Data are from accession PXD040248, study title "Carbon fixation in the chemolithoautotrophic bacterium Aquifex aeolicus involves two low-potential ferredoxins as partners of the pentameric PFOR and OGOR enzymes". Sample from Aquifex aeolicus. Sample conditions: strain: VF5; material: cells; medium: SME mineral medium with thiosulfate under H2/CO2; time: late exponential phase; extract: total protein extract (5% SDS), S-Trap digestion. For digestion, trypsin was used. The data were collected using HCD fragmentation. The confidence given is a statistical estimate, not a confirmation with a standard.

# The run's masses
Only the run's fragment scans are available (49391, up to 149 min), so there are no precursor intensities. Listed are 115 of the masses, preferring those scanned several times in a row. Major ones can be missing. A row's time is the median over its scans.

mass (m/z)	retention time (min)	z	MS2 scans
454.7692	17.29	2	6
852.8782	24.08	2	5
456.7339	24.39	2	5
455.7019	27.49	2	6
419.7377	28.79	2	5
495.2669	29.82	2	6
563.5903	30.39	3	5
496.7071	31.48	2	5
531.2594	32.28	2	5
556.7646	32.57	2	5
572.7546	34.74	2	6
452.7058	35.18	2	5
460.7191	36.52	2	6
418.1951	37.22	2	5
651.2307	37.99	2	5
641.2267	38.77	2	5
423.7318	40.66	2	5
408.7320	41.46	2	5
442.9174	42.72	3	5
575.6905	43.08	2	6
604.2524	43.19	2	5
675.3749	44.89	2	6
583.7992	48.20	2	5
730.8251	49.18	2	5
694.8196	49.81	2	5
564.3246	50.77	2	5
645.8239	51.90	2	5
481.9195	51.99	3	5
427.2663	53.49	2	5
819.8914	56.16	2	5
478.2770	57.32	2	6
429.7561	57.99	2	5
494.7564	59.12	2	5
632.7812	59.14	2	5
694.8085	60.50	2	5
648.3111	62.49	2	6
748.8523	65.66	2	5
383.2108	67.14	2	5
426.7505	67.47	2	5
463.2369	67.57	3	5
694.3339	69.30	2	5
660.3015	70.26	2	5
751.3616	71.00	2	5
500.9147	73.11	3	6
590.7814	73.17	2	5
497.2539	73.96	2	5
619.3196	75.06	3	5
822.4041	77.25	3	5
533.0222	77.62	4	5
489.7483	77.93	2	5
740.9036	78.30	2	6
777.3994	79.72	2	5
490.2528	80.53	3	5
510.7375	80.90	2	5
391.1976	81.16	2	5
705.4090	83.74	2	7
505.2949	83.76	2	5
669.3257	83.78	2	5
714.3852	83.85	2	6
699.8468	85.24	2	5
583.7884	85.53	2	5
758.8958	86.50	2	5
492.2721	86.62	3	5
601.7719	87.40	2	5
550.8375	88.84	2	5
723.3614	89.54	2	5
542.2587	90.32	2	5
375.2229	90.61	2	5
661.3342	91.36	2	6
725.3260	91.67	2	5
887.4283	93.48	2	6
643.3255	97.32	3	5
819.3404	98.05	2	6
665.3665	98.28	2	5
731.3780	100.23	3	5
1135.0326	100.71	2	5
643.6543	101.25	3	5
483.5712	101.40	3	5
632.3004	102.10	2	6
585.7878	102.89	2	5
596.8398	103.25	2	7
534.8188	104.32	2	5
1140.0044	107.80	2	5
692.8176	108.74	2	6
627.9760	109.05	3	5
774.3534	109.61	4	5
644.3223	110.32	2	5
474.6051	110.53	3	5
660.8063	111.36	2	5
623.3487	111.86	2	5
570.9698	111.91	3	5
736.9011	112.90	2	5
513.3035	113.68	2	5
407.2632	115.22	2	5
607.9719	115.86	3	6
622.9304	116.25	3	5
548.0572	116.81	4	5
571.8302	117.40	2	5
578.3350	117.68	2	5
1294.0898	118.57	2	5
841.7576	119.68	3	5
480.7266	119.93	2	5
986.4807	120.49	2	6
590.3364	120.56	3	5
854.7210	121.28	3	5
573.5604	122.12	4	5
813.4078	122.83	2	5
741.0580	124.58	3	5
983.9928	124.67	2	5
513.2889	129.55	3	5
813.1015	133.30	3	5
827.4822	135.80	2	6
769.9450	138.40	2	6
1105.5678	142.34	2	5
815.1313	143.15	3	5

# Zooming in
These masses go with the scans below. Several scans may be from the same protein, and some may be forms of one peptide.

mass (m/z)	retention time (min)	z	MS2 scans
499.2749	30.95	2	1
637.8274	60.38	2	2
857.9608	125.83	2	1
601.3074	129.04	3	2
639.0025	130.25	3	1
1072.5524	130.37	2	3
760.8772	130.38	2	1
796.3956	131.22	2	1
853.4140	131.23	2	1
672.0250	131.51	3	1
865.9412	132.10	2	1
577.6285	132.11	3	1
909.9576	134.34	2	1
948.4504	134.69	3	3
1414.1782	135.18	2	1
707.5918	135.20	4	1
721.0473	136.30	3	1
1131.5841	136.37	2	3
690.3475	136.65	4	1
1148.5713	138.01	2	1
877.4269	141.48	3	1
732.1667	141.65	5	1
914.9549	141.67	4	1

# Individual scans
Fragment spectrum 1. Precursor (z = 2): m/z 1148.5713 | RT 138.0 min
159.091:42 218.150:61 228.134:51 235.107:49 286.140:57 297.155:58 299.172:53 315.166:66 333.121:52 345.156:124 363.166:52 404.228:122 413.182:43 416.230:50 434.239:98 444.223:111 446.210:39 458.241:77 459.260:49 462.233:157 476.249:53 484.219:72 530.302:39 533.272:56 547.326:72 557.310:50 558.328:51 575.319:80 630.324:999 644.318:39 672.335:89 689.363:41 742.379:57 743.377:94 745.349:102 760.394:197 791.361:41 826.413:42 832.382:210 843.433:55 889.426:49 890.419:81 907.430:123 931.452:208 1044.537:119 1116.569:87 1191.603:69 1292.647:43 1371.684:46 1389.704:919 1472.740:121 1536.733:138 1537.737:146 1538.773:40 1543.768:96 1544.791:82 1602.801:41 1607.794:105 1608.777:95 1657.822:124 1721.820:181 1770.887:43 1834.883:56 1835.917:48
Identified fragments: 218.150 -> y2, 404.228 -> y3, 533.272 -> y4, 630.324 -> y5, 745.349 -> y6, 832.382 -> y7, 931.452 -> y8, 1044.537 -> y9, 1191.603 -> y10, 1292.647 -> y11, 1389.704 -> y12, 1536.733 -> y13, 1721.820 -> y15, 1834.883 -> y16, 228.134 -> b3, 315.166 -> b4, 462.233 -> b5, 575.319 -> b6, 689.363 -> b7, 760.394 -> b8, 907.430 -> b9, 1371.684 -> y12-H2O, 1472.740 -> y13-CH4SO, 1543.768 -> y14-CH4SO, 1657.822 -> y15-CH4SO, 297.155 -> b4-H2O, 444.223 -> b5-H2O, 557.310 -> b6-H2O, 672.335 -> b7-NH3, 742.379 -> b8-H2O, 743.377 -> b8-NH3, 843.433 -> b9-CH4SO, 889.426 -> b9-H2O, 434.239 -> a5, 547.326 -> a6, 1116.569 -> parent-CH4SO^2+, 235.107 -> int(SF), 299.172 -> int(INA), 333.121 -> int(NAM(ox)), 413.182 -> int(PEW), 459.260 -> int(PTFI), 484.219 -> int(PEWA), 558.328 -> int(PTFIV), 159.091 -> immonium W, 1537.737 -> y13 isotope
Ranking:
* AGVSFINAM(ox)PTFIVSDPEWAK | 99%

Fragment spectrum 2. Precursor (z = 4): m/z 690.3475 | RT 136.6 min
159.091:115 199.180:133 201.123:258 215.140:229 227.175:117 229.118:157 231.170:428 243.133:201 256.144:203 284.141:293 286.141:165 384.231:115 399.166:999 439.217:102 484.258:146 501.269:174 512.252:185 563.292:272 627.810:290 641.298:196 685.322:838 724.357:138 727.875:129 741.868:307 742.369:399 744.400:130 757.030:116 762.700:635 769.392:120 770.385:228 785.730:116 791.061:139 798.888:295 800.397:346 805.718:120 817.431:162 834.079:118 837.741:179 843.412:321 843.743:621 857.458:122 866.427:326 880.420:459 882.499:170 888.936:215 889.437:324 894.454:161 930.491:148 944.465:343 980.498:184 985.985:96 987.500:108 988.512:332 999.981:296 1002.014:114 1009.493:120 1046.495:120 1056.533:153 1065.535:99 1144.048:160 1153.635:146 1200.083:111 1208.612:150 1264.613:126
Identified fragments: 231.170 -> y2, 501.269 -> b5, 744.400 -> b8, 857.458 -> b9, 988.512 -> b10, 563.292 -> b11^2+, 627.810 -> b12^2+, 685.322 -> b13^2+, 741.868 -> b14^2+, 770.385 -> b15^2+, 798.888 -> b16^2+, 880.420 -> b17^2+, 944.465 -> b18^2+, 724.357 -> b20^3+, 762.700 -> b21^3+, 1200.083 -> b22^2+, 800.397 -> b22^3+, 1264.613 -> b23^2+, 843.412 -> b23^3+, 201.123 -> int(TV), 215.140 -> int(IE-CO), 229.118 -> int(DI), 243.133 -> int(IE), 256.144 -> int(PW-CO), 284.141 -> int(PW), 286.141 -> int(DIG), 399.166 -> int(PWD), 512.252 -> int(PWDI), 159.091 -> immonium W, 742.369 -> b14^2+ isotope, 843.743 -> b23^3+ isotope
Ranking:
* KGTVDVSGLMHEDIGGYKPWDIEIV | 99%

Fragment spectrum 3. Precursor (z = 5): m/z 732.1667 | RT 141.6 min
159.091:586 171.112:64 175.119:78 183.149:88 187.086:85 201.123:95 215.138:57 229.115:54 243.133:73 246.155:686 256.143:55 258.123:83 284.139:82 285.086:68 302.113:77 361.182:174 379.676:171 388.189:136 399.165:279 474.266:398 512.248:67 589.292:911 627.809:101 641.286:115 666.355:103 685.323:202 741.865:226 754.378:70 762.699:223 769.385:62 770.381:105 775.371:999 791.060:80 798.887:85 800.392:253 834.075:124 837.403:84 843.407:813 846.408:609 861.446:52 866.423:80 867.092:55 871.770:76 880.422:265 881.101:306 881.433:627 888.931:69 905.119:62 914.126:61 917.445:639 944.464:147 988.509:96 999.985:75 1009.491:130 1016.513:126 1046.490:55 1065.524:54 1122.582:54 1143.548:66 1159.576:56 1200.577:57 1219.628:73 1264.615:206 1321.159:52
Compared with scan 2, the neutral mass is about 898.44 Da heavier. The peaks in common include scan 2's b15^2+, b16^2+, b17^2+, b18^2+, b21^3+, b22^3+, b23^2+ and b23^3+.
Identified fragments: 175.119 -> y1, 246.155 -> y2, 361.182 -> y3, 474.266 -> y4, 589.292 -> y5, 775.371 -> y6, 388.189 -> y6^2+, 846.408 -> y7, 917.445 -> y8, 1016.513 -> y9, 988.509 -> b10, 627.809 -> b12^2+, 685.323 -> b13^2+, 741.865 -> b14^2+, 770.381 -> b15^2+, 798.887 -> b16^2+, 880.422 -> b17^2+, 944.464 -> b18^2+, 1143.548 -> b21^2+, 762.699 -> b21^3+, 800.392 -> b22^3+, 1264.615 -> b23^2+, 843.407 -> b23^3+, 1321.159 -> b24^2+, 881.101 -> b24^3+, 914.126 -> b25^3+, 379.676 -> y6-NH3^2+, 171.112 -> int(GL), 201.123 -> int(TV), 215.138 -> int(IE-CO), 243.133 -> int(IE), 256.143 -> int(PW-CO), 258.123 -> int(AW), 284.139 -> int(PW), 302.113 -> int(WD), 399.165 -> int(PWD), 512.248 -> int(PWDI), 754.378 -> int(PWDIEI), 159.091 -> immonium W, 881.433 -> b24^3+ isotope
Ranking:
* KGTVDVSGLMHEDIGGYKPWDIEIVAAWDIDAR | 99%

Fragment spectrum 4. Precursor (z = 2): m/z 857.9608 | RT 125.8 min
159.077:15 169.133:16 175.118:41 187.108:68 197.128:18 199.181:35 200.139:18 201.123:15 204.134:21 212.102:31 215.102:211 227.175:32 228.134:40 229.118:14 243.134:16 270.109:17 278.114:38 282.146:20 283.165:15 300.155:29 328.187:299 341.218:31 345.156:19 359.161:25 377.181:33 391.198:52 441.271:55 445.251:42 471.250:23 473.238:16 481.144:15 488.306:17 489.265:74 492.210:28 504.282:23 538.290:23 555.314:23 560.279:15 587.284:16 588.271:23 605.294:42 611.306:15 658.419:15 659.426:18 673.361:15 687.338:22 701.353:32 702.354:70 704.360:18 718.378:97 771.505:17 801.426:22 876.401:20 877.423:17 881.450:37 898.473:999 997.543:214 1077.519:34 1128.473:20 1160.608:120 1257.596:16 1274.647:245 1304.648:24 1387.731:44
Identified fragments: 175.118 -> y1, 445.251 -> y4, 702.354 -> y7, 801.426 -> y8, 898.473 -> y9, 997.543 -> y10, 1160.608 -> y11, 1274.647 -> y12, 1387.731 -> y13, 215.102 -> b2, 328.187 -> b3, 441.271 -> b4, 555.314 -> b5, 718.378 -> b6, 881.450 -> y9-NH3, 538.290 -> b5-NH3, 701.353 -> b6-NH3, 187.108 -> a2, 169.133 -> int(VP-CO), 197.128 -> int(VP), 199.181 -> int(LI-CO), 200.139 -> int(IN-CO), 227.175 -> int(LI), 228.134 -> int(IN), 278.114 -> int(NY), 341.218 -> int(LIN), 377.181 -> int(NYV), 391.198 -> int(INY), 504.282 -> int(LINY)
Ranking:
* DVLINYVPVGAEQAAR | 99%

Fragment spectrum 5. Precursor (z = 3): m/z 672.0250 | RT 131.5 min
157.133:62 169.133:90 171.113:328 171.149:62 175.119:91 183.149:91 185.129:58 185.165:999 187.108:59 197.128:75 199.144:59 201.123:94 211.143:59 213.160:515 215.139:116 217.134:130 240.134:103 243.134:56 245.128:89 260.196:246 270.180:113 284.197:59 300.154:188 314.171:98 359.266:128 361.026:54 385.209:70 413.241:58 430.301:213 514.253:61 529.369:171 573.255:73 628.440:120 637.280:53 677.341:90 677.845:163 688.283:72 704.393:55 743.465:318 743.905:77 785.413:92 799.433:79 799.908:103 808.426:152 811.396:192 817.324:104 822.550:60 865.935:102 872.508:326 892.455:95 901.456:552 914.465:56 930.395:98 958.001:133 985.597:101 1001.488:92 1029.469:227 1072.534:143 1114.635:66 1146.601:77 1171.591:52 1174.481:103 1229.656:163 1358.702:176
Identified fragments: 260.196 -> y2, 359.266 -> y3, 430.301 -> y4, 529.369 -> y5, 628.440 -> y6, 743.465 -> y7, 872.508 -> y8, 985.597 -> y9, 1114.635 -> y10, 1229.656 -> y11, 1358.702 -> y12, 743.905 -> y13^2+, 808.426 -> y14^2+, 865.935 -> y15^2+, 901.456 -> y16^2+, 958.001 -> y17^2+, 213.160 -> b2, 284.197 -> b3, 785.413 -> b7, 1029.469 -> b9, 799.908 -> y14-NH3^2+, 892.455 -> y16-H2O^2+, 185.165 -> a2, 157.133 -> int(LA-CO), 171.113 -> int(VA), 171.149 -> int(VV-CO), 185.129 -> int(LA), 199.144 -> int(VV), 215.139 -> int(EL-CO), 243.134 -> int(EL), 270.180 -> int(VVA), 300.154 -> int(LAD), 314.171 -> int(DVV), 385.209 -> int(DVVA)
Ranking:
* VLADEKEDELEDVVAVLK | 99%

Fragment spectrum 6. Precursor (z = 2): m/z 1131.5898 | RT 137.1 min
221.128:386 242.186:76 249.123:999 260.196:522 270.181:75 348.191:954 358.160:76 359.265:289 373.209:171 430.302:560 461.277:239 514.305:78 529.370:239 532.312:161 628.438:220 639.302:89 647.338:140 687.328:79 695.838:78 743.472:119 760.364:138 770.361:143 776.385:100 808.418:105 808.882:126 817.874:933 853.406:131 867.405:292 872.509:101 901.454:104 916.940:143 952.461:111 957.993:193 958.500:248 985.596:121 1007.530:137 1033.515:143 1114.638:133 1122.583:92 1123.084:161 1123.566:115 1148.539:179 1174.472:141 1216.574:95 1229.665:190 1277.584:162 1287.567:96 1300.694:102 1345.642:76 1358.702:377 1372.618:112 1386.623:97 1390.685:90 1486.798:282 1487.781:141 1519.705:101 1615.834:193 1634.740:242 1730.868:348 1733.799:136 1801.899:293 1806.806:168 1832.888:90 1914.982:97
Against scan 5, this peptide measures about 248.11 Da heavier. Shared peaks include scan 5's y8, y9, y10, y11, y12, y14^2+, y16^2+ and y17^2+. Shifted by that mass: scan 5's b2 to 461.277 (b4 here), b3 to 532.312 (b5 here), b7 to 1033.515 (b9 here), b9 to 1277.584 (b11 here).
Identified fragments: 260.196 -> y2, 359.265 -> y3, 430.302 -> y4, 529.370 -> y5, 628.438 -> y6, 743.472 -> y7, 872.509 -> y8, 985.596 -> y9, 1114.638 -> y10, 1229.665 -> y11, 1358.702 -> y12, 1486.798 -> y13, 1615.834 -> y14, 808.418 -> y14^2+, 1730.868 -> y15, 1801.899 -> y16, 901.454 -> y16^2+, 1914.982 -> y17, 957.993 -> y17^2+, 1007.530 -> y18^2+, 249.123 -> b2, 348.191 -> b3, 461.277 -> b4, 532.312 -> b5, 647.338 -> b6, 776.385 -> b7, 1033.515 -> b9, 1148.539 -> b10, 1277.584 -> b11, 639.302 -> b11^2+, 1390.685 -> b12, 695.838 -> b12^2+, 1519.705 -> b13, 760.364 -> b13^2+, 1634.740 -> b14, 817.874 -> b14^2+, 1733.799 -> b15, 867.405 -> b15^2+, 1832.888 -> b16, 916.940 -> b16^2+, 952.461 -> b17^2+, 242.186 -> y2-H2O, 514.305 -> b5-H2O, 687.328 -> b12-NH3^2+, 221.128 -> a2, 1122.583 -> parent-H2O^2+, 1123.084 -> parent-NH3^2+, 270.181 -> int(VVA), 358.160 -> int(DEL), 958.500 -> y17^2+ isotope
Ranking:
* TFVLADEKEDELEDVVAVLK | 99%

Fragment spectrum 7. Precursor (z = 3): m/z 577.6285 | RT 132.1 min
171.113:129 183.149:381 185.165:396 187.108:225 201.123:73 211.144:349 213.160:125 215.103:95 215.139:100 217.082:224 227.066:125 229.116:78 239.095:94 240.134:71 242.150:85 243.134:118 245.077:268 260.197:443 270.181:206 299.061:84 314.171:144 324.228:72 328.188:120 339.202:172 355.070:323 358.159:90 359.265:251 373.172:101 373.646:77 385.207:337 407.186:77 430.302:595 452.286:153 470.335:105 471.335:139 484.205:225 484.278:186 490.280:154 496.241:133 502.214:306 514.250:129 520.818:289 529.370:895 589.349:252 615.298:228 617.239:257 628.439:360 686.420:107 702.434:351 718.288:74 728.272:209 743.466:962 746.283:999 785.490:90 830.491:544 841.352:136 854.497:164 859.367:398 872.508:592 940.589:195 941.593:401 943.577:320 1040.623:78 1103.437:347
Compared with scan 5, the neutral mass is about 283.19 Da lighter. Recurring here: scan 5's y2, y3, y4, y5, y6, y7 and y8. Shifted by that mass: scan 5's b7 to 502.214 (b4 here), b9 to 746.283 (b6 here).
Identified fragments: 260.197 -> y2, 359.265 -> y3, 430.302 -> y4, 529.370 -> y5, 628.439 -> y6, 743.466 -> y7, 872.508 -> y8, 245.077 -> b2, 373.172 -> b3, 502.214 -> b4, 617.239 -> b5, 746.283 -> b6, 373.646 -> b6^2+, 859.367 -> b7, 1103.437 -> b9, 854.497 -> y8-H2O, 227.066 -> b2-H2O, 484.205 -> b4-H2O, 728.272 -> b6-H2O, 841.352 -> b7-H2O, 217.082 -> a2, 718.288 -> a6, 171.113 -> int(VA), 185.165 -> int(VL-CO), 187.108 -> int(DV-CO), 213.160 -> int(VL), 215.103 -> int(DV), 215.139 -> int(EL-CO), 243.134 -> int(EL), 270.181 -> int(VVA), 314.171 -> int(DVV), 358.159 -> int(DEL), 385.207 -> int(DVVA)
Ranking:
* DEKEDELEDVVAVLK | 99%

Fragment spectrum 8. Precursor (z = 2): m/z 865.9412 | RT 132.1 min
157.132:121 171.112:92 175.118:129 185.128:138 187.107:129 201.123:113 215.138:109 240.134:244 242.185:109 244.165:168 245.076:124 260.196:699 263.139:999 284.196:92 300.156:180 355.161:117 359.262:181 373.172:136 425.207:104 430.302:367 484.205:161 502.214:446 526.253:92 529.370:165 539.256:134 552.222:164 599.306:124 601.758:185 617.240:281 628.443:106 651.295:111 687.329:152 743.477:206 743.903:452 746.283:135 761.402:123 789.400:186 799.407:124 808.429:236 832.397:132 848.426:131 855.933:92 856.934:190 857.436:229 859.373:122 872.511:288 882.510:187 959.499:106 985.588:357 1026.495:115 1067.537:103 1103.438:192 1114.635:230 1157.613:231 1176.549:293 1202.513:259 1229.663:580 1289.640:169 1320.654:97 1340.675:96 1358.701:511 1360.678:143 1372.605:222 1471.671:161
The same neutral mass as scan 7, at another charge and at about the same time. Shared peaks include scan 7's b7, b9, y2, y3, y4, y5, y6 and y8.
Identified fragments: 260.196 -> y2, 359.262 -> y3, 430.302 -> y4, 529.370 -> y5, 628.443 -> y6, 872.511 -> y8, 985.588 -> y9, 1114.635 -> y10, 1229.663 -> y11, 1358.701 -> y12, 743.903 -> y13^2+, 808.429 -> y14^2+, 245.076 -> b2, 373.172 -> b3, 502.214 -> b4, 617.240 -> b5, 746.283 -> b6, 859.373 -> b7, 1103.438 -> b9, 552.222 -> b9^2+, 1202.513 -> b10, 601.758 -> b10^2+, 651.295 -> b11^2+, 1372.605 -> b12, 1471.671 -> b13, 242.185 -> y2-H2O, 1340.675 -> y12-H2O, 355.161 -> b3-H2O, 484.205 -> b4-H2O, 856.934 -> parent-H2O^2+, 857.436 -> parent-NH3^2+, 171.112 -> int(VA), 284.196 -> int(AVL)
Ranking:
* DEKEDELEDVVAVLK | 99%

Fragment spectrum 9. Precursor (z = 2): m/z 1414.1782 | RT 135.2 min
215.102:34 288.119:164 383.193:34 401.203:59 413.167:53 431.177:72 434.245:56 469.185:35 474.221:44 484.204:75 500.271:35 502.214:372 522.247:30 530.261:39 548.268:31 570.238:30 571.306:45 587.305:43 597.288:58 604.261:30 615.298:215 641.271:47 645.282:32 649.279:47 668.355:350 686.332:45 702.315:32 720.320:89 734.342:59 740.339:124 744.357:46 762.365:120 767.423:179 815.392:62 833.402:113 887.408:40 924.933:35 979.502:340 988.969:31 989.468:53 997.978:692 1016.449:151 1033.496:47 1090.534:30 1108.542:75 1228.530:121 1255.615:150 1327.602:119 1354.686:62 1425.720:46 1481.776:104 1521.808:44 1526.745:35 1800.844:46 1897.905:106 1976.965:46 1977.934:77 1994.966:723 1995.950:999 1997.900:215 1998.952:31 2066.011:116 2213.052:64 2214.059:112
Identified fragments: 434.245 -> y4, 571.306 -> y5, 668.355 -> y6, 767.423 -> y7, 979.502 -> y9, 1108.542 -> y10, 1255.615 -> y11, 1354.686 -> y12, 1425.720 -> y13, 1800.844 -> y16, 1897.905 -> y17, 1994.966 -> y18, 997.978 -> y18^2+, 1033.496 -> y19^2+, 2213.052 -> y20, 215.102 -> b2, 431.177 -> b4, 502.214 -> b5, 615.298 -> b6, 762.365 -> b7, 833.402 -> b8, 1090.534 -> y10-H2O, 1977.934 -> y18-NH3, 988.969 -> y18-H2O^2+, 989.468 -> y18-NH3^2+, 413.167 -> b4-H2O, 484.204 -> b5-H2O, 597.288 -> b6-H2O, 744.357 -> b7-H2O, 815.392 -> b8-H2O, 474.221 -> a5, 587.305 -> a6, 288.119 -> int(SEA), 401.203 -> int(SEAI), 469.185 -> int(PPNC(cam)), 522.247 -> int(PHMGV), 570.238 -> int(PPNC(cam)T), 641.271 -> int(PPNC(cam)TA), 2214.059 -> y20 isotope
Ranking:
* DVSEAIFAPPNC(cam)TAVFEPDVPHMGVK | 99%

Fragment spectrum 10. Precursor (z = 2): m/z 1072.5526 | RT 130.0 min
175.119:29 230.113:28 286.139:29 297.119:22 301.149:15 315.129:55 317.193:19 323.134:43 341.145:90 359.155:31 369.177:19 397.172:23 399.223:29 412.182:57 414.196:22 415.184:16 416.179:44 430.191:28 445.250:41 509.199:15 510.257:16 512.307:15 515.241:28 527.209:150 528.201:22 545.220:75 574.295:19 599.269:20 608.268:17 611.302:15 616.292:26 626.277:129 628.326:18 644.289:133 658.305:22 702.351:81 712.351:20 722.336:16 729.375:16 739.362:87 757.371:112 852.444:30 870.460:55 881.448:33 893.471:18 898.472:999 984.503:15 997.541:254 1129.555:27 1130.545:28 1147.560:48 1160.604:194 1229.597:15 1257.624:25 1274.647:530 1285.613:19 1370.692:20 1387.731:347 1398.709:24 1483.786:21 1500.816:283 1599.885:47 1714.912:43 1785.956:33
Against scan 4, this peptide measures about 429.18 Da heavier. The peaks in common include that scan's y1, y4, y7, y9, y10, y11, y12 and y13. Moved by the same mass: that scan's b2 to 644.289 (b6 here), b3 to 757.371 (b7 here), b4 to 870.460 (b8 here), b5 to 984.503 (b9 here), b6 to 1147.560 (b10 here).
Identified fragments: 175.119 -> y1, 317.193 -> y3, 445.250 -> y4, 574.295 -> y5, 702.351 -> y7, 898.472 -> y9, 997.541 -> y10, 1160.604 -> y11, 1274.647 -> y12, 1387.731 -> y13, 1500.816 -> y14, 1599.885 -> y15, 1714.912 -> y16, 1785.956 -> y17, 893.471 -> y17^2+, 359.155 -> b3, 430.191 -> b4, 545.220 -> b5, 644.289 -> b6, 757.371 -> b7, 870.460 -> b8, 984.503 -> b9, 1147.560 -> b10, 881.448 -> y9-NH3, 1257.624 -> y12-NH3, 1370.692 -> y13-NH3, 1483.786 -> y14-NH3, 341.145 -> b3-H2O, 412.182 -> b4-H2O, 527.209 -> b5-H2O, 626.277 -> b6-H2O, 739.362 -> b7-H2O, 852.444 -> b8-H2O, 1129.555 -> b10-H2O, 1130.545 -> b10-NH3, 1229.597 -> b11-NH3, 616.292 -> a6, 729.375 -> a7, 230.113 -> int(TQ), 286.139 -> int(ADV), 301.149 -> int(TQA), 315.129 -> int(QAD), 399.223 -> int(ADVL), 414.196 -> int(QADV), 416.179 -> int(TQAD)
Ranking:
* ETQADVLINYVPVGAEQAAR | 99%

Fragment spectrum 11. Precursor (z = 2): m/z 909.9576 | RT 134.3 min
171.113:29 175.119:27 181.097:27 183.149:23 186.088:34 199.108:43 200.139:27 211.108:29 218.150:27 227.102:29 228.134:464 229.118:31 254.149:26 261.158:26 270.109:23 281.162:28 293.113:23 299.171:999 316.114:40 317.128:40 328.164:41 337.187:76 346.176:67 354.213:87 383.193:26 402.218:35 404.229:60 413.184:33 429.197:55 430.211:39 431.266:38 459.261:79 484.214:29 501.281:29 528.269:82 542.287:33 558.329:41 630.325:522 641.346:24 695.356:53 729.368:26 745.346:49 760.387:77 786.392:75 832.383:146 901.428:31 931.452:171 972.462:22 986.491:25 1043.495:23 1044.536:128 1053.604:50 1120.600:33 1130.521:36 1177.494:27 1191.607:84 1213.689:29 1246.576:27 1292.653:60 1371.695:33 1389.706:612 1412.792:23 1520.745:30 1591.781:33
Against scan 1, the neutral mass is about 477.23 Da lighter. Recurring here: scan 1's y5, y6, y7, y8, y9, y10, y11 and y12. Moved by the same mass: scan 1's b9 to 430.211 (b4 here).
Identified fragments: 218.150 -> y2, 404.229 -> y3, 630.325 -> y5, 745.346 -> y6, 832.383 -> y7, 931.452 -> y8, 1044.536 -> y9, 1191.607 -> y10, 1292.653 -> y11, 1389.706 -> y12, 695.356 -> y12^2+, 1520.745 -> y13, 1591.781 -> y14, 228.134 -> b2, 299.171 -> b3, 430.211 -> b4, 1371.695 -> y12-H2O, 211.108 -> b2-NH3, 281.162 -> b3-H2O, 413.184 -> b4-NH3, 200.139 -> a2, 402.218 -> a4, 171.113 -> int(PT-CO), 181.097 -> int(PT-H2O), 186.088 -> int(NA), 199.108 -> int(PT), 227.102 -> int(PE), 261.158 -> int(FI), 317.128 -> int(NAM), 328.164 -> int(PTF-H2O), 346.176 -> int(PTF), 459.261 -> int(PTFI), 558.329 -> int(PTFIV)
Ranking:
* INAMPTFIVSDPEWAK | 99%

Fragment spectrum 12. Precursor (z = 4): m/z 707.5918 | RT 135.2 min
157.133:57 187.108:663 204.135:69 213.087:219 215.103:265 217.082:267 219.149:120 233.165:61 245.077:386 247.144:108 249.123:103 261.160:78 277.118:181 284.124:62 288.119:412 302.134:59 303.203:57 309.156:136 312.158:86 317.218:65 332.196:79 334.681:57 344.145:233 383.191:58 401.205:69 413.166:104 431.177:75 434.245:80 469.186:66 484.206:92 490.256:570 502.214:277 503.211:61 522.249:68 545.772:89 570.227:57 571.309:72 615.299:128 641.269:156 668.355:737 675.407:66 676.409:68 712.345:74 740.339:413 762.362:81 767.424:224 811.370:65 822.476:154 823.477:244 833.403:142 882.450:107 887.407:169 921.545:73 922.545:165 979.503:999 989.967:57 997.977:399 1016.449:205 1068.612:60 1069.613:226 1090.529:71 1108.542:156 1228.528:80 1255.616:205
Same neutral mass as scan 9, in a different charge state and at about the same time. Recurring here: scan 9's b8, y4, y6, y7, y9, y10, y11 and y18^2+.
Identified fragments: 303.203 -> y3, 434.245 -> y4, 668.355 -> y6, 334.681 -> y6^2+, 767.424 -> y7, 882.450 -> y8, 979.503 -> y9, 490.256 -> y9^2+, 1108.542 -> y10, 1255.616 -> y11, 997.977 -> y18^2+, 215.103 -> b2, 302.134 -> b3, 431.177 -> b4, 502.214 -> b5, 615.299 -> b6, 762.362 -> b7, 833.403 -> b8, 1090.529 -> y10-H2O, 545.772 -> y10-H2O^2+, 284.124 -> b3-H2O, 413.166 -> b4-H2O, 484.206 -> b5-H2O, 187.108 -> a2, 213.087 -> int(PD), 217.082 -> int(SE), 219.149 -> int(VF-CO), 233.165 -> int(IF-CO), 247.144 -> int(VF), 249.123 -> int(FE-CO), 261.160 -> int(IF), 277.118 -> int(FE), 288.119 -> int(SEA), 309.156 -> int(PPN), 312.158 -> int(PDV), 332.196 -> int(AIF), 401.205 -> int(SEAI), 469.186 -> int(PPNC(cam)), 522.249 -> int(PHMGV), 641.269 -> int(PPNC(cam)TA)
Ranking:
* DVSEAIFAPPNC(cam)TAVFEPDVPHMGVK | 99%
Probably mixed in: DEVFVFSTGIIGK/2 at m/z 706.38, with 204.135 -> y2, 245.077 -> b2, 317.218 -> y3, 344.145 -> b3, 675.407 -> y7, 822.476 -> y8, 921.545 -> y9, 1068.612 -> y10

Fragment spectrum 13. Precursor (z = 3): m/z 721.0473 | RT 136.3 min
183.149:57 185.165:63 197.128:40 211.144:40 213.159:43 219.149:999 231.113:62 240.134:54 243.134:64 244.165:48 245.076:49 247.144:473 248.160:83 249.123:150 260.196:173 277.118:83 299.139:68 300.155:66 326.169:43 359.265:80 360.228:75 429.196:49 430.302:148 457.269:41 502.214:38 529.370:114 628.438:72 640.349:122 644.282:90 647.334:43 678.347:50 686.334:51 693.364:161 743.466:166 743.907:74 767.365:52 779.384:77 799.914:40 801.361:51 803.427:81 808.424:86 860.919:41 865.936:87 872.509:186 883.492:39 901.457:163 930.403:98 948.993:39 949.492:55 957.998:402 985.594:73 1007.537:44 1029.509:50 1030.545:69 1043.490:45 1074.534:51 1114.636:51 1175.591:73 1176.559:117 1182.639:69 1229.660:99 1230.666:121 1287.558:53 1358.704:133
Against scan 6, the neutral mass is about 101.04 Da lighter. The peaks in common include that scan's y9, y10, y11, y12, y14^2+, y16^2+, y17^2+ and y18^2+. Moved by the same mass: scan 6's b3 to 247.144 (b2 here), b4 to 360.228 (b3 here).
Identified fragments: 260.196 -> y2, 359.265 -> y3, 430.302 -> y4, 529.370 -> y5, 628.438 -> y6, 743.466 -> y7, 872.509 -> y8, 985.594 -> y9, 1114.636 -> y10, 1229.660 -> y11, 1358.704 -> y12, 743.907 -> y13^2+, 808.424 -> y14^2+, 865.936 -> y15^2+, 901.457 -> y16^2+, 957.998 -> y17^2+, 1007.537 -> y18^2+, 247.144 -> b2, 360.228 -> b3, 803.427 -> b7, 799.914 -> y14-NH3^2+, 948.993 -> y17-H2O^2+, 949.492 -> y17-NH3^2+, 219.149 -> a2, 185.165 -> int(VL-CO), 213.159 -> int(VL), 243.134 -> int(EL), 245.076 -> int(DE), 300.155 -> int(LAD), 429.196 -> int(LADE), 502.214 -> int(DEKE), 1230.666 -> y11 isotope
Ranking:
* FVLADEKEDELEDVVAVLK | 99%

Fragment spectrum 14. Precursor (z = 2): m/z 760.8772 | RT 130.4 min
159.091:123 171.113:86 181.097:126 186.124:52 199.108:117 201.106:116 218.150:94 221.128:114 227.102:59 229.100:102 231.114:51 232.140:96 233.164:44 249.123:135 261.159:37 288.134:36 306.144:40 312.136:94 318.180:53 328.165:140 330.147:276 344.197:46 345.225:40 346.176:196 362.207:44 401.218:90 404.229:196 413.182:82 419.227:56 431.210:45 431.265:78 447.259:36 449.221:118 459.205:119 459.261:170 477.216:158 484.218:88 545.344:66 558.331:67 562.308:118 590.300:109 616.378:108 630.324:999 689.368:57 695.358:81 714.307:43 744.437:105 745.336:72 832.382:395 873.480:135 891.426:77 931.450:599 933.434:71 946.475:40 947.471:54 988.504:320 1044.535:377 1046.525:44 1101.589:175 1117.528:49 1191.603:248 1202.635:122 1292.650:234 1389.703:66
Compared with scan 11, this peptide measures about 298.16 Da lighter. Recurring here: scan 11's y5, y7, y8, y9, y10, y11, y12 and y12^2+.
Identified fragments: 218.150 -> y2, 404.229 -> y3, 630.324 -> y5, 832.382 -> y7, 931.450 -> y8, 1044.535 -> y9, 1191.603 -> y10, 1292.650 -> y11, 1389.703 -> y12, 695.358 -> y12^2+, 229.100 -> b2, 330.147 -> b3, 477.216 -> b4, 590.300 -> b5, 689.368 -> b6, 891.426 -> b8, 1117.528 -> b10, 312.136 -> b3-H2O, 459.205 -> b4-H2O, 201.106 -> a2, 449.221 -> a4, 562.308 -> a5, 171.113 -> int(PT-CO), 181.097 -> int(PT-H2O), 199.108 -> int(PT), 221.128 -> int(TF-CO), 227.102 -> int(PE), 231.114 -> int(TF-H2O), 233.164 -> int(FI-CO), 249.123 -> int(TF), 261.159 -> int(FI), 328.165 -> int(PTF-H2O), 344.197 -> int(TFI-H2O), 346.176 -> int(PTF), 362.207 -> int(TFI), 413.182 -> int(PEW), 447.259 -> int(FIVS), 459.261 -> int(PTFI), 484.218 -> int(PEWA), 558.331 -> int(PTFIV), 159.091 -> immonium W
Ranking:
* MPTFIVSDPEWAK | 99%

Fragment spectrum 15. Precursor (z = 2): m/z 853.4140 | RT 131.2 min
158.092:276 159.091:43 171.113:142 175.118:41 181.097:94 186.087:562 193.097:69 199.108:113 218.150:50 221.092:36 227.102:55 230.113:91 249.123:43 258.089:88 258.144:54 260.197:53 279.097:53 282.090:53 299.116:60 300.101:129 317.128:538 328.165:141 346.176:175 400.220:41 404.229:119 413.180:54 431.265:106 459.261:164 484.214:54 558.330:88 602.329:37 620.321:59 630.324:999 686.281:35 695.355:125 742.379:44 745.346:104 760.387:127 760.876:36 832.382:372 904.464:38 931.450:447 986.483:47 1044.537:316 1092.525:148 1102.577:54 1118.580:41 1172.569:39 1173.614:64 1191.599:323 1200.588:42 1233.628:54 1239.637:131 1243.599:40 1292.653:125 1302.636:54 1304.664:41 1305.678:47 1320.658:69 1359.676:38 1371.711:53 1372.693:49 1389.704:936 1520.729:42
Against scan 11, the neutral mass is about 113.09 Da lighter. Recurring here: that scan's y6, y7, y8, y9, y10, y11, y12 and y12^2+. Shifted by that mass: that scan's b3 to 186.087 (b2 here), b4 to 317.128 (b3 here).
Identified fragments: 218.150 -> y2, 404.229 -> y3, 630.324 -> y5, 745.346 -> y6, 832.382 -> y7, 931.450 -> y8, 1044.537 -> y9, 1191.599 -> y10, 1292.653 -> y11, 1389.704 -> y12, 695.355 -> y12^2+, 760.876 -> y13^2+, 186.087 -> b2, 317.128 -> b3, 299.116 -> b3-H2O, 300.101 -> b3-NH3, 158.092 -> a2, 171.113 -> int(PT-CO), 181.097 -> int(PT-H2O), 199.108 -> int(PT), 227.102 -> int(PE), 249.123 -> int(TF), 328.165 -> int(PTF-H2O), 346.176 -> int(PTF), 413.180 -> int(PEW), 459.261 -> int(PTFI), 558.330 -> int(PTFIV), 159.091 -> immonium W
Ranking:
* NAMPTFIVSDPEWAK | 99%

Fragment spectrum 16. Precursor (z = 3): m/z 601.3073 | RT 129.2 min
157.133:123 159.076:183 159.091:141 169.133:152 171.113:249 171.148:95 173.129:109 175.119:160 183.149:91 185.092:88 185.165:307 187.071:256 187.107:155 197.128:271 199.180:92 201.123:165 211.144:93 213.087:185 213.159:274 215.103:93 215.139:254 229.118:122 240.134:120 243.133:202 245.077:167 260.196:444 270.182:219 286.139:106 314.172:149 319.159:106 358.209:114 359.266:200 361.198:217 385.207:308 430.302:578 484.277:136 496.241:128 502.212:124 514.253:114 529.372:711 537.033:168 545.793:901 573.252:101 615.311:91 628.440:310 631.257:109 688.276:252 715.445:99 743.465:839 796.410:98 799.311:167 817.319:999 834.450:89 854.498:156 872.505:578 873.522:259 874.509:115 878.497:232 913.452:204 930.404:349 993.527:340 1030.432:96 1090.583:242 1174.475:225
Relative to scan 8, the neutral mass is about 71.03 Da heavier. Recurring here: scan 8's y2, y3, y4, y5, y6 and y8. Shifted by that mass: that scan's b4 to 573.252 (b5 here), b5 to 688.276 (b6 here), b6 to 817.319 (b7 here), b7 to 930.404 (b8 here), b9 to 1174.475 (b10 here).
Identified fragments: 260.196 -> y2, 359.266 -> y3, 430.302 -> y4, 529.372 -> y5, 628.440 -> y6, 743.465 -> y7, 872.505 -> y8, 187.071 -> b2, 573.252 -> b5, 688.276 -> b6, 817.319 -> b7, 930.404 -> b8, 1174.475 -> b10, 854.498 -> y8-H2O, 799.311 -> b7-H2O, 159.076 -> a2, 171.113 -> int(VA), 185.165 -> int(VL-CO), 187.107 -> int(DV-CO), 213.159 -> int(VL), 215.103 -> int(DV), 215.139 -> int(EL-CO), 243.133 -> int(EL), 245.077 -> int(DE), 270.182 -> int(VVA), 314.172 -> int(DVV), 385.207 -> int(DVVA), 502.212 -> int(DEKE)
Ranking:
* ADEKEDELEDVVAVLK | 99%

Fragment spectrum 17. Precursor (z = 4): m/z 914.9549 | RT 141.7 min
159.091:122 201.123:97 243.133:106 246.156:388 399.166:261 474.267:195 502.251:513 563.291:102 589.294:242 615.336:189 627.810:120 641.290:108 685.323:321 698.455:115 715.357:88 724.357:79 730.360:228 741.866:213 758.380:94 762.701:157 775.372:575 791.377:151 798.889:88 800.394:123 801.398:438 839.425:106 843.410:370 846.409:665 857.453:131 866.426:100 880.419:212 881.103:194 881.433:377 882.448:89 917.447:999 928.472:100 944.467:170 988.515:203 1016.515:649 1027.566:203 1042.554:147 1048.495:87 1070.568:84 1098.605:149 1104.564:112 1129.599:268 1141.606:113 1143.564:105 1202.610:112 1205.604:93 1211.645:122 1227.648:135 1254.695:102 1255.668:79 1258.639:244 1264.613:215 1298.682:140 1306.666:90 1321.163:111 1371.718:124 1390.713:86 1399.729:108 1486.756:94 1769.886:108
Same neutral mass as scan 3, in a different charge state and at about the same time. Shared peaks include scan 3's b24^3+, y2, y4, y5, y6, y7, y8 and y9.
Identified fragments: 246.156 -> y2, 474.267 -> y4, 589.294 -> y5, 775.372 -> y6, 846.409 -> y7, 917.447 -> y8, 1016.515 -> y9, 1129.599 -> y10, 1258.639 -> y11, 1371.718 -> y12, 1486.756 -> y13, 1769.886 -> y15, 988.515 -> b10, 563.291 -> b11^2+, 627.810 -> b12^2+, 685.323 -> b13^2+, 741.866 -> b14^2+, 798.889 -> b16^2+, 880.419 -> b17^2+, 944.467 -> b18^2+, 724.357 -> b20^3+, 762.701 -> b21^3+, 800.394 -> b22^3+, 1264.613 -> b23^2+, 843.410 -> b23^3+, 881.103 -> b24^3+, 201.123 -> int(TV), 243.133 -> int(IE), 399.166 -> int(PWD), 641.290 -> int(PWDIE), 159.091 -> immonium W, 881.433 -> b24^3+ isotope
Ranking:
* KGTVDVSGLMHEDIGGYKPWDIEIVAAWDIDAR | 99%
Probably mixed in: TAIENAASVAGTM(ox)LTAEALIADLPEEK/3 at m/z 915.80, with 502.251 -> y4, 615.336 -> y5, 730.360 -> y6, 801.398 -> y7, 928.472 -> b10, 1027.566 -> y9, 1098.605 -> y10, 1227.648 -> y11, 1298.682 -> y12, 1399.729 -> y13

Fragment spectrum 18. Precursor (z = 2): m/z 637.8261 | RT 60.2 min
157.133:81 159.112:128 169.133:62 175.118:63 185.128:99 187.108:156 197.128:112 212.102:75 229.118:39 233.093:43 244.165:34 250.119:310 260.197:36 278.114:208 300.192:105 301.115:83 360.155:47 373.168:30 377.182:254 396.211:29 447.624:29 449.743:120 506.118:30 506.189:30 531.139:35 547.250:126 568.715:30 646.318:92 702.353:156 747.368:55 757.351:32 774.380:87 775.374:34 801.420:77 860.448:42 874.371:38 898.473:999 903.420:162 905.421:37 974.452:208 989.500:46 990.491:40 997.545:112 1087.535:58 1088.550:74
Relative to scan 4, the neutral mass is about 440.27 Da lighter. Recurring here: scan 4's y1, y7, y8, y9 and y10. Shifted by that mass: that scan's b6 to 278.114 (b2 here).
Identified fragments: 175.118 -> y1, 702.353 -> y7, 801.420 -> y8, 898.473 -> y9, 449.743 -> y9^2+, 997.545 -> y10, 278.114 -> b2, 377.182 -> b3, 360.155 -> b3-NH3, 250.119 -> a2, 169.133 -> int(VP-CO), 197.128 -> int(VP)
Ranking:
* NYVPVGAEQAAR | 80%

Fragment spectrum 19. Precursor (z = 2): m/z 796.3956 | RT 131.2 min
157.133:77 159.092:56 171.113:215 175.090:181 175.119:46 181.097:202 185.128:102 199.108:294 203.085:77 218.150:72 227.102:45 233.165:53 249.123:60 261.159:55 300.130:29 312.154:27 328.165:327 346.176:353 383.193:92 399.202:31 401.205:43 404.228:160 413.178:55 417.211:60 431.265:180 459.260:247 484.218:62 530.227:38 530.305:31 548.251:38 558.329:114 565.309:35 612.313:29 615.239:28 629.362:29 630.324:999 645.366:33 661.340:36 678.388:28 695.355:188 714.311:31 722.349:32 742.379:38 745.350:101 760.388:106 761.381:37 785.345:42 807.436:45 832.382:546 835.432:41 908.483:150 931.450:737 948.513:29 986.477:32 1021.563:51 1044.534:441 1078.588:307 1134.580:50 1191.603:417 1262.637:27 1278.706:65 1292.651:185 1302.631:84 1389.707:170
Against scan 14, this peptide measures about 71.04 Da heavier. Recurring here: scan 14's y5, y7, y8, y9, y10, y11, y12 and y12^2+. Shifted by that mass: scan 14's b4 to 548.251 (b5 here), b5 to 661.340 (b6 here).
Identified fragments: 218.150 -> y2, 404.228 -> y3, 630.324 -> y5, 745.350 -> y6, 832.382 -> y7, 931.450 -> y8, 1044.534 -> y9, 1191.603 -> y10, 1292.651 -> y11, 1389.707 -> y12, 695.355 -> y12^2+, 203.085 -> b2, 548.251 -> b5, 661.340 -> b6, 612.313 -> y5-H2O, 175.090 -> a2, 171.113 -> int(PT-CO), 181.097 -> int(PT-H2O), 199.108 -> int(PT), 227.102 -> int(PE), 233.165 -> int(FI-CO), 249.123 -> int(TF), 261.159 -> int(FI), 328.165 -> int(PTF-H2O), 346.176 -> int(PTF), 413.178 -> int(PEW), 459.260 -> int(PTFI), 484.218 -> int(PEWA), 558.329 -> int(PTFIV), 159.092 -> immonium W
Ranking:
* AMPTFIVSDPEWAK | 99%

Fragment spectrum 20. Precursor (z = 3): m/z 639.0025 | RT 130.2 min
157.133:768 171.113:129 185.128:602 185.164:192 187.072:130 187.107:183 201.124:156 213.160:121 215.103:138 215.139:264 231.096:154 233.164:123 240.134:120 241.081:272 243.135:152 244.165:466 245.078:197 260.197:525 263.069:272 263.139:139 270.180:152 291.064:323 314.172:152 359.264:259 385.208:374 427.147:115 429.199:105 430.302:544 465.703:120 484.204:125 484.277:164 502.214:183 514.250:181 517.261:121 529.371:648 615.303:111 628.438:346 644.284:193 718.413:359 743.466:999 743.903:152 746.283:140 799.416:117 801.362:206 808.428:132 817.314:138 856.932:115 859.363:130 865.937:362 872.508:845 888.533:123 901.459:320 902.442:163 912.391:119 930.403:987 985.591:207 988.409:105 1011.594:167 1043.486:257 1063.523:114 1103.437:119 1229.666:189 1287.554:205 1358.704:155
Relative to scan 5, the neutral mass is about 99.07 Da lighter. The peaks in common include that scan's y8, y9, y11, y12, y13^2+, y14^2+, y15^2+ and y16^2+. Shifted by that mass: that scan's b3 to 185.128 (b2 here), b9 to 930.403 (b8 here).
Identified fragments: 260.197 -> y2, 359.264 -> y3, 430.302 -> y4, 529.371 -> y5, 628.438 -> y6, 743.466 -> y7, 872.508 -> y8, 985.591 -> y9, 1229.666 -> y11, 1358.704 -> y12, 743.903 -> y13^2+, 808.428 -> y14^2+, 865.937 -> y15^2+, 901.459 -> y16^2+, 185.128 -> b2, 429.199 -> b4, 801.362 -> b7, 930.403 -> b8, 465.703 -> b8^2+, 1043.486 -> b9, 1287.554 -> b11, 644.284 -> b11^2+, 799.416 -> y14-H2O^2+, 856.932 -> y15-H2O^2+, 912.391 -> b8-H2O, 157.133 -> a2, 171.113 -> int(VA), 185.164 -> int(VL-CO), 187.072 -> int(AD), 187.107 -> int(DV-CO), 213.160 -> int(VL), 215.103 -> int(DV), 215.139 -> int(EL-CO), 243.135 -> int(EL), 245.078 -> int(DE), 270.180 -> int(VVA), 314.172 -> int(DVV), 385.208 -> int(DVVA), 502.214 -> int(DEKE)
Ranking:
* LADEKEDELEDVVAVLK | 99%

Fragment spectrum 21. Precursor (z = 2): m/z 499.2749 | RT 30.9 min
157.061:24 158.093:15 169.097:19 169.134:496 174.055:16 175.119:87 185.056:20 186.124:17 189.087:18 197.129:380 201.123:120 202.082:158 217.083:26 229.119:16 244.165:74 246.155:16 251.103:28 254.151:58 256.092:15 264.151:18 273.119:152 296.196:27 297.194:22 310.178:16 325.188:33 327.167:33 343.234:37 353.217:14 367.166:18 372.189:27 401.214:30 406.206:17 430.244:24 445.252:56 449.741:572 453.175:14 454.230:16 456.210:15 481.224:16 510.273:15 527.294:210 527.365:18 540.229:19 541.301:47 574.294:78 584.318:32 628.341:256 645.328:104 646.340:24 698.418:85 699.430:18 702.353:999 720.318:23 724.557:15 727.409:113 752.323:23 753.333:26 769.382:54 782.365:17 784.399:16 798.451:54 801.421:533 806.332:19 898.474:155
Relative to scan 4, this peptide measures about 717.37 Da lighter. The peaks in common include that scan's y1, y4, y7, y8 and y9.
Identified fragments: 175.119 -> y1, 246.155 -> y2, 445.252 -> y4, 574.294 -> y5, 645.328 -> y6, 702.353 -> y7, 801.421 -> y8, 401.214 -> y8^2+, 898.474 -> y9, 449.741 -> y9^2+, 197.129 -> b2, 296.196 -> b3, 353.217 -> b4, 158.093 -> y1-NH3, 784.399 -> y8-NH3, 169.134 -> a2, 254.151 -> int(PVG), 325.188 -> int(PVGA), 454.230 -> int(PVGAE)
Ranking:
* VPVGAEQAAR | 99%

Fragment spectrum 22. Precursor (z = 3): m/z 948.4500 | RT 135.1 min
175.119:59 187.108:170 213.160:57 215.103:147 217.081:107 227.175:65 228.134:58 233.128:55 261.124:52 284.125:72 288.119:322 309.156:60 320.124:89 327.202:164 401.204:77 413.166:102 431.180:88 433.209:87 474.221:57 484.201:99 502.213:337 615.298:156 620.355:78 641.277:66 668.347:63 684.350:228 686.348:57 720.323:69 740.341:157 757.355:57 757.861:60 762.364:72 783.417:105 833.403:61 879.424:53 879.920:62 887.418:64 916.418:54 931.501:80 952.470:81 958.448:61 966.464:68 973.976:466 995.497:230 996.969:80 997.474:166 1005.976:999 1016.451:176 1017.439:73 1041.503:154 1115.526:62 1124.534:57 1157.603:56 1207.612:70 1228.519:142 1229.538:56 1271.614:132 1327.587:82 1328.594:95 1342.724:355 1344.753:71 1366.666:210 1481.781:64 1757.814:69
Against scan 9, the neutral mass is about 15.99 Da heavier. Shared peaks include scan 9's b2, b4, b5, b6, b7 and b8. Moved by the same mass: that scan's y6 to 684.350, y7 to 783.417, y9 to 995.497, y10 to 1124.534, y11 to 1271.614.
Identified fragments: 684.350 -> y6, 783.417 -> y7, 995.497 -> y9, 1124.534 -> y10, 1271.614 -> y11, 1005.976 -> y18^2+, 1041.503 -> y19^2+, 215.103 -> b2, 431.180 -> b4, 502.213 -> b5, 615.298 -> b6, 762.364 -> b7, 833.403 -> b8, 433.209 -> y4-NH3, 620.355 -> y6-CH4SO, 931.501 -> y9-CH4SO, 1207.612 -> y11-CH4SO, 973.976 -> y18-CH4SO^2+, 996.969 -> y18-H2O^2+, 284.125 -> b3-H2O, 413.166 -> b4-H2O, 484.201 -> b5-H2O, 187.108 -> a2, 474.221 -> a5, 217.081 -> int(SE), 288.119 -> int(SEA), 309.156 -> int(PPN), 401.204 -> int(SEAI), 997.474 -> y18-H2O^2+ isotope
Ranking:
* DVSEAIFAPPNC(cam)TAVFEPDVPHM(ox)GVK | 90%

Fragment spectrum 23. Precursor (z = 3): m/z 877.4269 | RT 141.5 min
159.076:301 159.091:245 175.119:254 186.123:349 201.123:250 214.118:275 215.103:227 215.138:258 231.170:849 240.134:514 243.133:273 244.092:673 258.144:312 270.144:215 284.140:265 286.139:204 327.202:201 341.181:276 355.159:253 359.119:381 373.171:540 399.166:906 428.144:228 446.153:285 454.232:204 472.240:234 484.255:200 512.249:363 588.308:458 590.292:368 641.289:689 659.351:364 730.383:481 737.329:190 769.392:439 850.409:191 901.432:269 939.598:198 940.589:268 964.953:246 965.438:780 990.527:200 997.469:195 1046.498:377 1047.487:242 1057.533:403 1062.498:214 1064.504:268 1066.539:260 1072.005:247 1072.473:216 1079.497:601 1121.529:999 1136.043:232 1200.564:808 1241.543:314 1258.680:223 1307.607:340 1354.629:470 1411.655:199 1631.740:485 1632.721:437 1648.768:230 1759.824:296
Relative to scan 2, this peptide measures about 128.10 Da lighter. The peaks in common include scan 2's y2. Moved by the same mass, divided by the ion's charge: scan 2's b5 to 373.171 (b4 here), b22^2+ to 1136.043 (b21^2+ here), b23^2+ to 1200.564 (b22^2+ here).
Identified fragments: 231.170 -> y2, 159.076 -> b2, 258.144 -> b3, 373.171 -> b4, 472.240 -> b5, 997.469 -> b10, 1241.543 -> b12, 1354.629 -> b13, 1411.655 -> b14, 1631.740 -> b16, 1759.824 -> b17, 1079.497 -> b20^2+, 1136.043 -> b21^2+, 1200.564 -> b22^2+, 240.134 -> b3-H2O, 355.159 -> b4-H2O, 454.232 -> b5-H2O, 286.139 -> int(DIG), 399.166 -> int(PWD), 512.249 -> int(PWDI), 641.289 -> int(PWDIE), 159.091 -> immonium W
Ranking:
* GTVDVSGLMHEDIGGYKPWDIEIV | 90%

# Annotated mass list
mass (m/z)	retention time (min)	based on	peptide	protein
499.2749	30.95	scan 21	VPVGAEQAAR	Myo-inositol-1-phosphate synthase GAPDH-like domain-containing protein (O67641)
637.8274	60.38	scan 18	NYVPVGAEQAAR (uncertain)	Myo-inositol-1-phosphate synthase GAPDH-like domain-containing protein (O67641), if the peptide is right
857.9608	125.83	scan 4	DVLINYVPVGAEQAAR	Myo-inositol-1-phosphate synthase GAPDH-like domain-containing protein (O67641)
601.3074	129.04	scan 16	ADEKEDELEDVVAVLK	Myo-inositol-1-phosphate synthase GAPDH-like domain-containing protein (O67641)
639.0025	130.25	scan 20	LADEKEDELEDVVAVLK	Myo-inositol-1-phosphate synthase GAPDH-like domain-containing protein (O67641)
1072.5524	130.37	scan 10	ETQADVLINYVPVGAEQAAR	Myo-inositol-1-phosphate synthase GAPDH-like domain-containing protein (O67641)
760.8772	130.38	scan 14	MPTFIVSDPEWAK	Myo-inositol-1-phosphate synthase GAPDH-like domain-containing protein (O67641)
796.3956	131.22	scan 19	AMPTFIVSDPEWAK	Myo-inositol-1-phosphate synthase GAPDH-like domain-containing protein (O67641)
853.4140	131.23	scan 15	NAMPTFIVSDPEWAK	Myo-inositol-1-phosphate synthase GAPDH-like domain-containing protein (O67641)
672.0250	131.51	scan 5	VLADEKEDELEDVVAVLK	Myo-inositol-1-phosphate synthase GAPDH-like domain-containing protein (O67641)
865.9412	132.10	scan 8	DEKEDELEDVVAVLK	Myo-inositol-1-phosphate synthase GAPDH-like domain-containing protein (O67641)
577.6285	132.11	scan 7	DEKEDELEDVVAVLK	Myo-inositol-1-phosphate synthase GAPDH-like domain-containing protein (O67641)
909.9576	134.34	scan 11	INAMPTFIVSDPEWAK	Myo-inositol-1-phosphate synthase GAPDH-like domain-containing protein (O67641)
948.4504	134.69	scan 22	DVSEAIFAPPNC(cam)TAVFEPDVPHM(ox)GVK	Myo-inositol-1-phosphate synthase GAPDH-like domain-containing protein (O67641)
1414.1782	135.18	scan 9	DVSEAIFAPPNC(cam)TAVFEPDVPHMGVK	Myo-inositol-1-phosphate synthase GAPDH-like domain-containing protein (O67641)
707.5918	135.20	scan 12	DVSEAIFAPPNC(cam)TAVFEPDVPHMGVK	Myo-inositol-1-phosphate synthase GAPDH-like domain-containing protein (O67641)
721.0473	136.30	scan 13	FVLADEKEDELEDVVAVLK	Myo-inositol-1-phosphate synthase GAPDH-like domain-containing protein (O67641)
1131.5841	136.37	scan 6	TFVLADEKEDELEDVVAVLK	Myo-inositol-1-phosphate synthase GAPDH-like domain-containing protein (O67641)
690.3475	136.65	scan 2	KGTVDVSGLMHEDIGGYKPWDIEIV	Myo-inositol-1-phosphate synthase GAPDH-like domain-containing protein (O67641)
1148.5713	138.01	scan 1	AGVSFINAM(ox)PTFIVSDPEWAK	Myo-inositol-1-phosphate synthase GAPDH-like domain-containing protein (O67641)
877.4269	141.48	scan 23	GTVDVSGLMHEDIGGYKPWDIEIV	Myo-inositol-1-phosphate synthase GAPDH-like domain-containing protein (O67641)
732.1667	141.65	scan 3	KGTVDVSGLMHEDIGGYKPWDIEIVAAWDIDAR	Myo-inositol-1-phosphate synthase GAPDH-like domain-containing protein (O67641)
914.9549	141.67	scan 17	KGTVDVSGLMHEDIGGYKPWDIEIVAAWDIDAR	Myo-inositol-1-phosphate synthase GAPDH-like domain-containing protein (O67641)

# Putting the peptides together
- Scans 1, 2, 3, 4, 5, 6, 7, 8, 9, 10, 11, 12, 13, 14, 15, 16, 17, 19, 20, 21, 22 and 23: 18 peptides of Myo-inositol-1-phosphate synthase GAPDH-like domain-containing protein (aq_1763, O67641). These scans cover residues 25-57, 62-87, 109-148 and 157-177 of its 364 residues. Scan 18 may belong here too.